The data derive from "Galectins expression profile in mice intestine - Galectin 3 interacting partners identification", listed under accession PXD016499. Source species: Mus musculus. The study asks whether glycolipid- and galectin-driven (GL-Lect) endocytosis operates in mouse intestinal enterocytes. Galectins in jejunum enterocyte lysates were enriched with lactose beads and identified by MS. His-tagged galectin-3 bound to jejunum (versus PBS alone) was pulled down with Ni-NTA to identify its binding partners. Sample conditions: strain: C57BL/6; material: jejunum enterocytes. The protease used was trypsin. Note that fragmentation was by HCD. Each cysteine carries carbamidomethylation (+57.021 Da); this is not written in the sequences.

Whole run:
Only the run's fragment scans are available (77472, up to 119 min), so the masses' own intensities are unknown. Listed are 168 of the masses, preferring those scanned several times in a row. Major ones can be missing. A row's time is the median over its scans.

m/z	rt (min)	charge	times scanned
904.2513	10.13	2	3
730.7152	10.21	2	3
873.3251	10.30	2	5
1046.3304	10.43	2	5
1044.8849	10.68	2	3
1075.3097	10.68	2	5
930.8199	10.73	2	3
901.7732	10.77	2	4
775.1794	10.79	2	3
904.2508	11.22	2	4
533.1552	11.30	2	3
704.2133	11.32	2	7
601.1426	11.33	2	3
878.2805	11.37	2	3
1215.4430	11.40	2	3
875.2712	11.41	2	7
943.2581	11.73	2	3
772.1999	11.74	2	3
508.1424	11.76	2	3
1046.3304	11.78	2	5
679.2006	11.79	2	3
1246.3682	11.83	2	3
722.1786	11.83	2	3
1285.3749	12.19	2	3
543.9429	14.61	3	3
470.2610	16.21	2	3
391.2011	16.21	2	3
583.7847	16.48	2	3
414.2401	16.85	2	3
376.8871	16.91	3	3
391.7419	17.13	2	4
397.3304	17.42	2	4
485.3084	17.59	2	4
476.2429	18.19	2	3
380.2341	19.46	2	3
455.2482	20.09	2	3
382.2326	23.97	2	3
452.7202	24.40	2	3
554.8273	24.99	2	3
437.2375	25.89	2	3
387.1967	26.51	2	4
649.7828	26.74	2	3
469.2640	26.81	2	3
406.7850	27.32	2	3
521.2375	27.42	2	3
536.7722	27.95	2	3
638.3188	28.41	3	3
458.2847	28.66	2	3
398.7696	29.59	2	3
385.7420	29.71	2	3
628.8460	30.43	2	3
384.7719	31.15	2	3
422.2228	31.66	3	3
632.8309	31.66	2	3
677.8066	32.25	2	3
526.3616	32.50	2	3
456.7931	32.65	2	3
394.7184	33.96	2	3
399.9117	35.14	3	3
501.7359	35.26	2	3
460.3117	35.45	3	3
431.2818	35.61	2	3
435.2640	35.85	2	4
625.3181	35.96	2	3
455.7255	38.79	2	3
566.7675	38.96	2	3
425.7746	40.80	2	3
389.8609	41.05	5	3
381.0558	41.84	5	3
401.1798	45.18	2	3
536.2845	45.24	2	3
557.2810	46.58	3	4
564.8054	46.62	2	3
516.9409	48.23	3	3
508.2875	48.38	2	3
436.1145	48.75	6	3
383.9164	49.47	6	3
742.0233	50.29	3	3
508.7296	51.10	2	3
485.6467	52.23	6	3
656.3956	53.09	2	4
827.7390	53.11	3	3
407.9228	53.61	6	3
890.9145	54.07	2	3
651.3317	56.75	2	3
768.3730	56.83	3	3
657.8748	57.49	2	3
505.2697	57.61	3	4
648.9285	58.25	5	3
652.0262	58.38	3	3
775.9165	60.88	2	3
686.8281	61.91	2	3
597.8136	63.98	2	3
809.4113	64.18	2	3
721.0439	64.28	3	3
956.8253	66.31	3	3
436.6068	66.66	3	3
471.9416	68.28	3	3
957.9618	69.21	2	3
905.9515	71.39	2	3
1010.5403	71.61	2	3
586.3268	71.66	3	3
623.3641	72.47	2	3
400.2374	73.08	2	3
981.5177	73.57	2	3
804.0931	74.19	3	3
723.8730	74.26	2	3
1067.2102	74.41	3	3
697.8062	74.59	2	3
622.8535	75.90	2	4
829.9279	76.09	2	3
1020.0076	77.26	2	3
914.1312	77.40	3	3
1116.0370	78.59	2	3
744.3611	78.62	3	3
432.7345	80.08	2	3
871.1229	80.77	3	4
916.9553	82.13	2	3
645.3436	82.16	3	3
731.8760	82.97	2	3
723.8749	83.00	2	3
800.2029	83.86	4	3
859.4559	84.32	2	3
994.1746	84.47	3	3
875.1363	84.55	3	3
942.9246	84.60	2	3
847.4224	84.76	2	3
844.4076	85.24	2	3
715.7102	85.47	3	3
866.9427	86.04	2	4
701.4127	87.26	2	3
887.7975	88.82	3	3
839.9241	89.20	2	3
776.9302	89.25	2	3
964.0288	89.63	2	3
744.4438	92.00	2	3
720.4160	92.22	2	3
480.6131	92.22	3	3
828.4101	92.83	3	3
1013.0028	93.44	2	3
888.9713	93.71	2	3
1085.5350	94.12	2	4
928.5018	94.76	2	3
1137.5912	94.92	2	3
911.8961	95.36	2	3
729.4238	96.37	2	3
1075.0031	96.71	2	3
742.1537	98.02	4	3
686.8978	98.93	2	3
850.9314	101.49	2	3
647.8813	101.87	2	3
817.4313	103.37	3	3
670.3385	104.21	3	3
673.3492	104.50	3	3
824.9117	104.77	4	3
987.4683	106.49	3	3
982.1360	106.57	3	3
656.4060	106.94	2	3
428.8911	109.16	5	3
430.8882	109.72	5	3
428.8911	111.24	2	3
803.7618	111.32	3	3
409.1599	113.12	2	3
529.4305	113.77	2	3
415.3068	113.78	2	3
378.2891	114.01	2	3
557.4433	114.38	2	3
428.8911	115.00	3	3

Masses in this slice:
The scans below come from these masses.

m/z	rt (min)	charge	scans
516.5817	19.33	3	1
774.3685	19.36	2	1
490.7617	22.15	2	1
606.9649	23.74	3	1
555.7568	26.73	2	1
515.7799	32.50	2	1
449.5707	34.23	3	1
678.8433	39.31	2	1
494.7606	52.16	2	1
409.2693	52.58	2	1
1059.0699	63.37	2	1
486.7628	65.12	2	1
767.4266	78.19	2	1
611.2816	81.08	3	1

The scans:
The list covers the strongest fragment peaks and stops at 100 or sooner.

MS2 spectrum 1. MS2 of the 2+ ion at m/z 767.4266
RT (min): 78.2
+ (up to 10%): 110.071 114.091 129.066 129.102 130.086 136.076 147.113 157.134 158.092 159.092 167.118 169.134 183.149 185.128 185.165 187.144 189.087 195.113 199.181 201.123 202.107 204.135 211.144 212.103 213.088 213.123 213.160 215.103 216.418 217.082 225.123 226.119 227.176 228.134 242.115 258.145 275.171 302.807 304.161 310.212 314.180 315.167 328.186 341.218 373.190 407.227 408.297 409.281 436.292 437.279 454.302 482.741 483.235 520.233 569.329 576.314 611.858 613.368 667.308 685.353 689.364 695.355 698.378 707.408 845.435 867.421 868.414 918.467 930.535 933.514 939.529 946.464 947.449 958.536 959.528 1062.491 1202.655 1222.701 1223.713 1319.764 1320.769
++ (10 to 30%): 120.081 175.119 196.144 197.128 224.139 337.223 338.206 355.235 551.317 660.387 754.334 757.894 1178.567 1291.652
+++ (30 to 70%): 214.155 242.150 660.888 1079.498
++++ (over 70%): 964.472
Proposed sequence: RIDALEFLPFQGK
Confidence in the match: 90%
Competing matches: none in contention
Ion assignments: 120.081 [immonium F] | 129.102 [y1-H2O] | 130.086 [y1-NH3] | 147.113 [y1] | 204.135 [y2] | 314.180 [y3-H2O] | 315.167 [y3-NH3] | 576.314 [y5] | 689.364 [y12++] | 698.378 [b6] | 930.535 [a8] | 958.536 [b8] | 1202.655 [b10]
Likely also present: QIIVDPLSFSEER/2 at m/z 766.90, with 175.119 [y1] | 242.150 [b2] | 304.161 [y2] | 355.235 [b3] | 454.302 [b4] | 520.233 [y4] | 569.329 [b5] | 667.308 [y5] | 754.334 [y6] | 867.421 [y7] | 964.472 [y8] | 1079.498 [y9] | 1178.567 [y10] | 1291.652 [y11]

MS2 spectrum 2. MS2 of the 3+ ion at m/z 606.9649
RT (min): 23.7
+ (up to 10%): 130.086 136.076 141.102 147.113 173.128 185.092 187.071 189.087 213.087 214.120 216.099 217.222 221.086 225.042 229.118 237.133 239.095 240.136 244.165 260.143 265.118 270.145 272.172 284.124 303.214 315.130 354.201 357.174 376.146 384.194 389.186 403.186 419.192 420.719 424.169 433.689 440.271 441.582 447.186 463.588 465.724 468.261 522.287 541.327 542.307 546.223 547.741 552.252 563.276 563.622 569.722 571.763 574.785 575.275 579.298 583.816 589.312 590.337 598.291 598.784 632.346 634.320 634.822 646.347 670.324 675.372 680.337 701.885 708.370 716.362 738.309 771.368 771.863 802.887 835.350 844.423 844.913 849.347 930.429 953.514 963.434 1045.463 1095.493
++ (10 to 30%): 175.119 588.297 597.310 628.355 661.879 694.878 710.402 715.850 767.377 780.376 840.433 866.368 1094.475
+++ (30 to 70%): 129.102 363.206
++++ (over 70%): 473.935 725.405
Proposed sequence: MKEYGEQIDPSTHRK
Confidence in the match: 99%
Competing matches: none in contention
Ion assignments: 129.102 [y1-H2O] | 130.086 [y1-NH3] | 136.076 [immonium Y] | 147.113 [y1] | 185.092 [PS internal] | 187.071 [GE internal] | 189.087 [ST internal] | 213.087 [DP internal] | 229.118 [ID internal] | 260.143 [b2] | 303.214 [y2] | 315.130 [GEQ internal] | 354.201 [y6-H2O++] | 357.174 [QID internal] | 363.206 [y6++] | 389.186 [b3] | 420.719 [y7++] | 433.689 [b7++] | 440.271 [y3] | 468.261 [y8-H2O++] | 541.327 [y4] | 547.741 [b9++] | 552.252 [b4] | 579.298 [PSTHR internal] | 628.355 [y5] | 634.320 [y11++] | 634.822 [y11++ isotope] | 708.370 [y6-NH3] | 715.850 [y12++] | 725.405 [y6] | 738.309 [b6] | 771.368 [y13-H2O++] | 771.863 [y13-NH3++] | 780.376 [y13++] | 840.433 [y7] | 844.423 [y14++] | 849.347 [b7-NH3] | 866.368 [b7] | 953.514 [y8] | 1094.475 [b9]

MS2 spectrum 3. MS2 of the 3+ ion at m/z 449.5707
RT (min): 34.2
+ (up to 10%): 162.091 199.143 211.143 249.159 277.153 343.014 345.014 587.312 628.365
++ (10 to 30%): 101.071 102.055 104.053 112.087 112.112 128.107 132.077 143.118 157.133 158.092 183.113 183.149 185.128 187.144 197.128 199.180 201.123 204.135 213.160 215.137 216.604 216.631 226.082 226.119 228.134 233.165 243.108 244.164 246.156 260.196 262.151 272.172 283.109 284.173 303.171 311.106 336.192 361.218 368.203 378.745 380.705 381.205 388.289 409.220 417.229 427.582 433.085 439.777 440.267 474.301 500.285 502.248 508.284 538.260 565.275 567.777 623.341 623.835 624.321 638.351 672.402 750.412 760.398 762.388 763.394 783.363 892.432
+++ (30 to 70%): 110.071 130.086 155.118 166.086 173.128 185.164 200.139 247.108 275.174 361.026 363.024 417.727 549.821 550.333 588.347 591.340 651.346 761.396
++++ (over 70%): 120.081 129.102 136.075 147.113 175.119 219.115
Proposed sequence: VLNQEEMDKIK
Confidence in the match: 90%
Competing matches: none in contention
Ion assignments: 101.071 [immonium Q] | 102.055 [immonium E] | 104.053 [immonium M] | 129.102 [y1-H2O] | 130.086 [y1-NH3] | 147.113 [y1] | 185.164 [a2] | 213.160 [b2] | 260.196 [y2] | 388.289 [y3] | 502.248 [y8-NH3++] | 567.777 [y9++] | 624.321 [y10++] | 763.394 [y6] | 892.432 [y7]

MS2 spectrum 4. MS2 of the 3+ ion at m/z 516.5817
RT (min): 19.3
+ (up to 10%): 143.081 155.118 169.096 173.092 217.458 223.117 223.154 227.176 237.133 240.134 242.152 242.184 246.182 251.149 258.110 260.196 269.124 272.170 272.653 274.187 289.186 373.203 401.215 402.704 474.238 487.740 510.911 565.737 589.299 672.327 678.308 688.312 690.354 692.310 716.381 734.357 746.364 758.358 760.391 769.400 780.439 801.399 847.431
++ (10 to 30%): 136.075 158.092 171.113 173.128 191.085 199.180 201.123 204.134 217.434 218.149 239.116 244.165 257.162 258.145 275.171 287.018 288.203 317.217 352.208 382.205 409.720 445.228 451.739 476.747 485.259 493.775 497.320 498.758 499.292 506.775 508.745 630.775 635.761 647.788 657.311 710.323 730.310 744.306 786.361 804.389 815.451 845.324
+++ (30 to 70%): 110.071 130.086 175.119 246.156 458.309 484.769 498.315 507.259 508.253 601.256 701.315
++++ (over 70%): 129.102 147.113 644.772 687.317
Proposed sequence: AEREDEDREASLK
Confidence in the match: 99%
Competing matches: none in contention
Ion assignments: 129.102 [y1-H2O] | 130.086 [y1-NH3] | 147.113 [y1] | 173.092 [a2] | 201.123 [y4-NH3++] | 242.184 [y2-H2O] | 260.196 [y2] | 352.208 [y6++] | 409.720 [y7++] | 474.238 [y8++] | 565.737 [b9++] | 601.256 [b5] | 635.761 [b11-H2O++] | 644.772 [b11++] | 692.310 [b12-H2O++] | 701.315 [b12++] | 845.324 [b7]

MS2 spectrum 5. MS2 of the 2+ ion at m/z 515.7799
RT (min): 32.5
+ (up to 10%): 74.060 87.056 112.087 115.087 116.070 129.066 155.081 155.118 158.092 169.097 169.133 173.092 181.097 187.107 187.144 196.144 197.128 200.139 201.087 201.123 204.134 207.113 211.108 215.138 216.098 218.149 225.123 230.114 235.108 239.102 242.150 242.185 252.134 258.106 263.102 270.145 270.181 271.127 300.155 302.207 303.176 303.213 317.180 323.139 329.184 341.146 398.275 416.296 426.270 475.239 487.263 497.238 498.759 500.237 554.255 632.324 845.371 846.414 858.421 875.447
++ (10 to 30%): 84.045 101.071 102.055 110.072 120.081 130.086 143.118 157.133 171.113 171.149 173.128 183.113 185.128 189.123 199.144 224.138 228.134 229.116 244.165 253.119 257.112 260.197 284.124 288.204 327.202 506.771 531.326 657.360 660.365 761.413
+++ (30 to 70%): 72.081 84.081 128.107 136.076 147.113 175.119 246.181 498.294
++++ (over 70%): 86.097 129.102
Proposed sequence: [Acetyl]-LNTEDIKR
Confidence in the match: 85%
Competing matches: none in contention
Ion assignments: 74.060 [immonium T] | 84.045 [immonium E-H2O] | 84.081 [immonium K-NH3] | 86.097 [immonium L/I] | 87.056 [immonium N] | 102.055 [immonium E] | 112.087 [immonium R-NH3] | 128.107 [a1] | 158.092 [y1-NH3] | 175.119 [y1] | 242.150 [a2] | 252.134 [b2-H2O] | 253.119 [b2-NH3] | 270.145 [b2] | 303.213 [y2] | 416.296 [y3] | 500.237 [b4] | 506.771 [prec-H2O++] | 531.326 [y4] | 660.365 [y5] | 761.413 [y6] | 858.421 [y7-NH3] | 875.447 [y7]

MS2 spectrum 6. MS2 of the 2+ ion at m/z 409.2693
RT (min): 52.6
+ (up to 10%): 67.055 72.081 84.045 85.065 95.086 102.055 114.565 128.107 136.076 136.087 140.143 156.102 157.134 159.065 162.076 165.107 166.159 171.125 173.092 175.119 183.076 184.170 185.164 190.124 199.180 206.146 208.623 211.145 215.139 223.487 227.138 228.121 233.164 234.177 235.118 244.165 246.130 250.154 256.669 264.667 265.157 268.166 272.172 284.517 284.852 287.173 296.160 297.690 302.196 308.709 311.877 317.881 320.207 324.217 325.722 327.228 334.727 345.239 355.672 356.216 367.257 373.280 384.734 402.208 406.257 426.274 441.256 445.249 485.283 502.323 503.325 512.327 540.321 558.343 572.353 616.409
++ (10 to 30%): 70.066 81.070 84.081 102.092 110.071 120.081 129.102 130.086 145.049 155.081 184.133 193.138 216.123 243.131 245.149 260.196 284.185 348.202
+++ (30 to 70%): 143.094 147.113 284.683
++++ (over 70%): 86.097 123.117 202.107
Proposed sequence: [Delta:H(2)C(2)]-HAIPIIK
Confidence in the match: 50%
Competing matches: none in contention
Ion assignments: 70.066 [immonium P] | 84.081 [immonium K-NH3] | 86.097 [immonium L/I] | 110.071 [immonium H] | 129.102 [y1-H2O] | 130.086 [y1-NH3] | 136.087 [a1] | 147.113 [y1] | 235.118 [b2] | 260.196 [y2] | 320.207 [a3] | 348.202 [b3] | 373.280 [y3] | 558.343 [b5]

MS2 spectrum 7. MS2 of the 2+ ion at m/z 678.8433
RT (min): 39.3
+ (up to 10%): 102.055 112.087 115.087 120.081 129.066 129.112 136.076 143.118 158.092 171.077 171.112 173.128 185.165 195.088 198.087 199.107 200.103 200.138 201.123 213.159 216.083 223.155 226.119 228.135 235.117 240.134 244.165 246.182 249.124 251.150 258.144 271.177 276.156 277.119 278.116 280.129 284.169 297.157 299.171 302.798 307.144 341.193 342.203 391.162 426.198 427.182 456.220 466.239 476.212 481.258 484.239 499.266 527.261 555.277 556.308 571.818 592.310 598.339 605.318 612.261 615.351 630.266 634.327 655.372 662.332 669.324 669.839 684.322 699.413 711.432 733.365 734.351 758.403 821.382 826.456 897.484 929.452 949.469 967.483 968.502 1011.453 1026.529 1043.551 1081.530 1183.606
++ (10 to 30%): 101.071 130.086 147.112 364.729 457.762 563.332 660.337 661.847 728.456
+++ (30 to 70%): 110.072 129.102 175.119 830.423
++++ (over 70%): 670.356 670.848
Proposed sequence: EFIHPQSIEEK
Confidence in the match: 99%
Competing matches: none in contention
Ion assignments: 101.071 [immonium Q] | 102.055 [a1] | 110.072 [immonium H] | 120.081 [immonium F] | 129.102 [y1-H2O] | 130.086 [y1-NH3] | 147.112 [y1] | 249.124 [a2] | 258.144 [y2-H2O] | 276.156 [y2] | 277.119 [b2] | 484.239 [y8++] | 499.266 [a4] | 527.261 [b4] | 555.277 [PQSIE internal] | 605.318 [y5] | 669.839 [prec-H2O++] | 684.322 [PQSIEE internal] | 733.365 [y6] | 734.351 [b6-H2O] | 821.382 [b7-H2O] | 830.423 [y7] | 949.469 [y8-H2O] | 967.483 [y8] | 1081.530 [b9]

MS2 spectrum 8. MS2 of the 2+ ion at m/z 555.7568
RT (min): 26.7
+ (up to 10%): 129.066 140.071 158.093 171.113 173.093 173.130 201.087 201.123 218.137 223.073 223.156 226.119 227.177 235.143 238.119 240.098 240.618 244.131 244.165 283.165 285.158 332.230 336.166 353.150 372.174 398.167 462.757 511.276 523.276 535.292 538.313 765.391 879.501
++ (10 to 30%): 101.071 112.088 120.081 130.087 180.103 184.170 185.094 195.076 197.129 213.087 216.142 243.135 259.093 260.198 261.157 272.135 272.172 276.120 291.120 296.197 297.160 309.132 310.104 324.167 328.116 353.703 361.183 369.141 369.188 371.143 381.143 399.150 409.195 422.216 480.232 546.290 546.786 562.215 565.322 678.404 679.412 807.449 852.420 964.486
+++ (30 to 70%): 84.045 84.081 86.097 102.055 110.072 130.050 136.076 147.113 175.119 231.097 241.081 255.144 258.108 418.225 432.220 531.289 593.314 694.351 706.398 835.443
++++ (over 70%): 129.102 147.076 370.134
Proposed sequence: EESAYVAGER
Confidence in the match: 99%
Competing matches: none in contention
Ion assignments: 84.045 [immonium E-H2O] | 102.055 [a1] | 112.088 [immonium R-NH3] | 136.076 [immonium Y] | 158.093 [y1-NH3] | 175.119 [y1] | 231.097 [a2] | 240.098 [AGE-H2O internal] | 241.081 [b2-H2O] | 258.108 [AGE internal] | 259.093 [b2] | 328.116 [b3-H2O] | 361.183 [y3] | 399.150 [b4-H2O] | 432.220 [y4] | 531.289 [y5] | 562.215 [b5-H2O] | 694.351 [y6] | 765.391 [y7] | 852.420 [y8]

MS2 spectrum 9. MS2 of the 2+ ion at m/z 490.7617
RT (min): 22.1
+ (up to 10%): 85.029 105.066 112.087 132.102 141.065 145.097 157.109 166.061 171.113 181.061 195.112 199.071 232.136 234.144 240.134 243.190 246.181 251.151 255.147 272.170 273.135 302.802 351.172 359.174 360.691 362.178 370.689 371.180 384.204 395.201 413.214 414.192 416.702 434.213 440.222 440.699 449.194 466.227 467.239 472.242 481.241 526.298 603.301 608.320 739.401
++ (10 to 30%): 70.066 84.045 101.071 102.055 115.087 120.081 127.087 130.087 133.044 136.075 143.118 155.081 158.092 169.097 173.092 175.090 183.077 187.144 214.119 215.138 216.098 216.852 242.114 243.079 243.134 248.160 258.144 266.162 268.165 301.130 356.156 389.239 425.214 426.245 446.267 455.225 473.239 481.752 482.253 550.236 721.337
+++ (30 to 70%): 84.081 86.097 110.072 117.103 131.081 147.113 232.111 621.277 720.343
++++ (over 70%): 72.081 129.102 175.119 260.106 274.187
Proposed sequence: [Delta:H(2)C(2)]-SQNVHKEL
Confidence in the match: 50%
Competing matches: none in contention
Ion assignments: 72.081 [immonium V] | 84.045 [immonium E-H2O] | 84.081 [immonium K-NH3] | 86.097 [immonium L/I] | 101.071 [immonium Q] | 102.055 [immonium E] | 110.072 [immonium H] | 132.102 [y1] | 214.119 [a2] | 242.114 [b2] | 243.134 [y2-H2O] | 356.156 [b3] | 360.691 [b6++] | 389.239 [y3] | 416.702 [b7-NH3++] | 425.214 [b7++] | 455.225 [b4] | 481.752 [prec-H2O++] | 482.253 [prec-NH3++] | 526.298 [y4] | 739.401 [y6]

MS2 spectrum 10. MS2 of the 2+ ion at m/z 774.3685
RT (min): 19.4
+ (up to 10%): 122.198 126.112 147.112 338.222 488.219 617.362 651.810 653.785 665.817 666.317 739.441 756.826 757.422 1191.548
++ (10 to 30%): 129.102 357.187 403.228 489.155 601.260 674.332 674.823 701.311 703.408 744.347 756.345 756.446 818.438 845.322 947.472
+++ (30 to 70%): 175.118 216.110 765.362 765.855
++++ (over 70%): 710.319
The same neutral mass as scan 4, in a different charge state and at about the same time. The peaks in common include scan 4's b5, b7, b12++ and y1.
Proposed sequence: AEREDEDREASLK
Confidence in the match: 99%
Competing matches: none in contention
Ion assignments: 129.102 [y1-H2O] | 147.112 [y1] | 357.187 [b3] | 601.260 [b5] | 665.817 [y11-NH3++] | 666.317 [y11-NH3++ isotope] | 674.332 [y11++] | 701.311 [b12++] | 703.408 [y6] | 765.362 [prec-H2O++] | 765.855 [prec-NH3++] | 818.438 [y7] | 845.322 [b7] | 947.472 [y8] | 1191.548 [y10]

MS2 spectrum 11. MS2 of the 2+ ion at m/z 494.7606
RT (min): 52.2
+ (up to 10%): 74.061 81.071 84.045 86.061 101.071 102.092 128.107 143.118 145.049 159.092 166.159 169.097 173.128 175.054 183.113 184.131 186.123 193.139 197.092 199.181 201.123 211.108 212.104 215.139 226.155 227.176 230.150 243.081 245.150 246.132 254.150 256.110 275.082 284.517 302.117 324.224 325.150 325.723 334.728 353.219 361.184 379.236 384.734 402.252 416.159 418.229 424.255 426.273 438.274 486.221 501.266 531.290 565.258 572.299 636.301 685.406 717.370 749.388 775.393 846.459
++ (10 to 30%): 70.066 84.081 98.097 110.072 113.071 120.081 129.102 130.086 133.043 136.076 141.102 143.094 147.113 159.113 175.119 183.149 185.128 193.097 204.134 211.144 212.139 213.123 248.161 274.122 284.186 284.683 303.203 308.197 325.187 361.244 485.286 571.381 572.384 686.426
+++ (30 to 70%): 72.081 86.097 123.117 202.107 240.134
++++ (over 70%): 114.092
Proposed sequence: [Delta:H(2)C(2)]-VNLAM[Oxidation]DVGK
Confidence in the match: 90%
Competing matches: none in contention
Ion assignments: 72.081 [immonium V] | 84.081 [immonium K-NH3] | 86.097 [immonium L/I] | 98.097 [a1] | 129.102 [y1-H2O] | 130.086 [y1-NH3] | 147.113 [y1] | 186.123 [y2-H2O] | 204.134 [y2] | 212.139 [a2] | 240.134 [b2] | 303.203 [y3] | 353.219 [b3] | 418.229 [y4] | 424.255 [b4] | 501.266 [y5-CH4SO] | 636.301 [y6] | 749.388 [y7]

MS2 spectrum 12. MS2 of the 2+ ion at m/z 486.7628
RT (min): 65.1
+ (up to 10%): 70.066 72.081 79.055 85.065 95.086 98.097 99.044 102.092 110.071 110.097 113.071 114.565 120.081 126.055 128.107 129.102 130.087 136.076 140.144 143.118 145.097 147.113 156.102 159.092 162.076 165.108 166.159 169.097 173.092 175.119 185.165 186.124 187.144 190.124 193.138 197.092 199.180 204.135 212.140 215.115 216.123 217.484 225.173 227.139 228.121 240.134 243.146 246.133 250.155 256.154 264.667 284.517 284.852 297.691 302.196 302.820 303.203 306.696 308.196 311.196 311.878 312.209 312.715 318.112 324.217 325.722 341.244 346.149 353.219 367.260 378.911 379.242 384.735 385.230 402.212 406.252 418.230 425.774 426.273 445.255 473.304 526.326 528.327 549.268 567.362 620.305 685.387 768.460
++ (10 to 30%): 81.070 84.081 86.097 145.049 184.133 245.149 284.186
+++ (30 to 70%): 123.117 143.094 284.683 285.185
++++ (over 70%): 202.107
Proposed sequence: [Delta:H(2)C(2)]-VNLAMDVGK
Confidence in the match: 40%
Competing matches: none in contention
Ion assignments: 72.081 [immonium V] | 84.081 [immonium K-NH3] | 86.097 [immonium L/I] | 98.097 [a1] | 129.102 [y1-H2O] | 130.087 [y1-NH3] | 147.113 [y1] | 186.124 [y2-H2O] | 204.135 [y2] | 212.140 [a2] | 240.134 [b2] | 303.203 [y3] | 353.219 [b3] | 418.230 [y4] | 549.268 [y5] | 620.305 [y6]

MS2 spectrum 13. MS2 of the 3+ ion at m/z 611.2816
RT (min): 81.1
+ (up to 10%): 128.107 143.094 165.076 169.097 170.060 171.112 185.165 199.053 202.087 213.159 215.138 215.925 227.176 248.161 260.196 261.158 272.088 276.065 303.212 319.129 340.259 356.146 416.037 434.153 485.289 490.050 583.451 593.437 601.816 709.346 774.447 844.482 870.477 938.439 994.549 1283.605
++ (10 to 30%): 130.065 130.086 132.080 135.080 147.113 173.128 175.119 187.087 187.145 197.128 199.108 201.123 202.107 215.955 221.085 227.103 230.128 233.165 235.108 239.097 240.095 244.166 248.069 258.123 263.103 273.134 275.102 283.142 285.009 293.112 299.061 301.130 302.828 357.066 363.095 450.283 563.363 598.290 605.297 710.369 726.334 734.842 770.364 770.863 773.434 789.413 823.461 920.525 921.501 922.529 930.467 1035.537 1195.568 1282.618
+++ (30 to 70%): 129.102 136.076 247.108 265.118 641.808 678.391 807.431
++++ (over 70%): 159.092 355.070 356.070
Proposed sequence: EYAWSCDLEDIFRK
Confidence in the match: 99%
Competing matches: none in contention
Ion assignments: 129.102 [y1-H2O] | 130.086 [y1-NH3] | 136.076 [immonium Y] | 147.113 [y1] | 159.092 [immonium W] | 265.118 [a2] | 275.102 [b2-H2O] | 293.112 [b2] | 303.212 [y2] | 363.095 [SCD internal] | 450.283 [y3] | 563.363 [y4] | 598.290 [y9++] | 641.808 [y10++] | 678.391 [y5] | 726.334 [y11-NH3++] | 734.842 [y11++] | 770.364 [y12++] | 770.863 [y12++ isotope] | 789.413 [y6-H2O] | 807.431 [y6] | 920.525 [y7] | 1035.537 [y8] | 1195.568 [y9] | 1282.618 [y10]

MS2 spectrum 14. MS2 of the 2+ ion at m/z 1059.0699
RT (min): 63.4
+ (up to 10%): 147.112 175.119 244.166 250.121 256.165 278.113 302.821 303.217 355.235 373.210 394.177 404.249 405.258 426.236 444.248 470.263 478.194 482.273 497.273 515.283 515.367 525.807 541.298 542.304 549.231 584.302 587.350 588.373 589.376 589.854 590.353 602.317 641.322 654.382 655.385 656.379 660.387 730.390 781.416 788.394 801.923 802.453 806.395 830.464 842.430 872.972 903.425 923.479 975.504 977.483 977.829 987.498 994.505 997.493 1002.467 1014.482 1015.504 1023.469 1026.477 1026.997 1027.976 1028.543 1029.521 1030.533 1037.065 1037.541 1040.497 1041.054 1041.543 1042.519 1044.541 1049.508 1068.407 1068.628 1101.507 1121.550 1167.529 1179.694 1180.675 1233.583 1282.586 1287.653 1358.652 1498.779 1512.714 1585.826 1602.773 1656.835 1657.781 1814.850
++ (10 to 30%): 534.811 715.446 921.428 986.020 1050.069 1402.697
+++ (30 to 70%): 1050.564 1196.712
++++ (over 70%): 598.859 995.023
Proposed sequence: GTITAASGFDPLRDAEVLRK
Confidence in the match: 99%
Competing matches: none in contention
Ion assignments: 147.112 [y1] | 244.166 [a3] | 303.217 [y2] | 373.210 [b4] | 426.236 [b5-H2O] | 444.248 [b5] | 482.273 [DPLR internal] | 497.273 [b6-H2O] | 515.283 [b6] | 515.367 [y4] | 584.302 [b7-H2O] | 589.854 [y10-H2O++] | 590.353 [y10-NH3++] | 598.859 [y10++] | 602.317 [b7] | 641.322 [b8-H2O] | 656.379 [y11++] | 715.446 [y6] | 788.394 [b9-H2O] | 801.923 [y14++] | 806.395 [b9] | 830.464 [y7] | 842.430 [b17-H2O++] | 872.972 [y16++] | 903.425 [b10-H2O] | 921.428 [b10] | 923.479 [y17++] | 986.020 [b19++] | 1050.069 [prec-H2O++] | 1050.564 [prec-NH3++] | 1179.694 [y10-NH3] | 1196.712 [y10] | 1287.653 [b13] | 1402.697 [b14] | 1498.779 [y13-NH3] | 1585.826 [y14-NH3] | 1602.773 [b16]

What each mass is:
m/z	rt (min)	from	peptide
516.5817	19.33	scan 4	AEREDEDREASLK
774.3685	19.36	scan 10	AEREDEDREASLK
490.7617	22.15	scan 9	[Delta:H(2)C(2)]-SQNVHKEL (uncertain)
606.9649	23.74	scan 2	MKEYGEQIDPSTHRK
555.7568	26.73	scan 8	EESAYVAGER
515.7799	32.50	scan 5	[Acetyl]-LNTEDIKR
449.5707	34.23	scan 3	VLNQEEMDKIK
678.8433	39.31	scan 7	EFIHPQSIEEK
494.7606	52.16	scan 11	[Delta:H(2)C(2)]-VNLAM[Oxidation]DVGK
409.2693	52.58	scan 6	[Delta:H(2)C(2)]-HAIPIIK (only a guess)
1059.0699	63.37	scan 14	GTITAASGFDPLRDAEVLRK
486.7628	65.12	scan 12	[Delta:H(2)C(2)]-VNLAMDVGK (only a guess)
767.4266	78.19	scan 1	RIDALEFLPFQGK
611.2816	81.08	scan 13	EYAWSCDLEDIFRK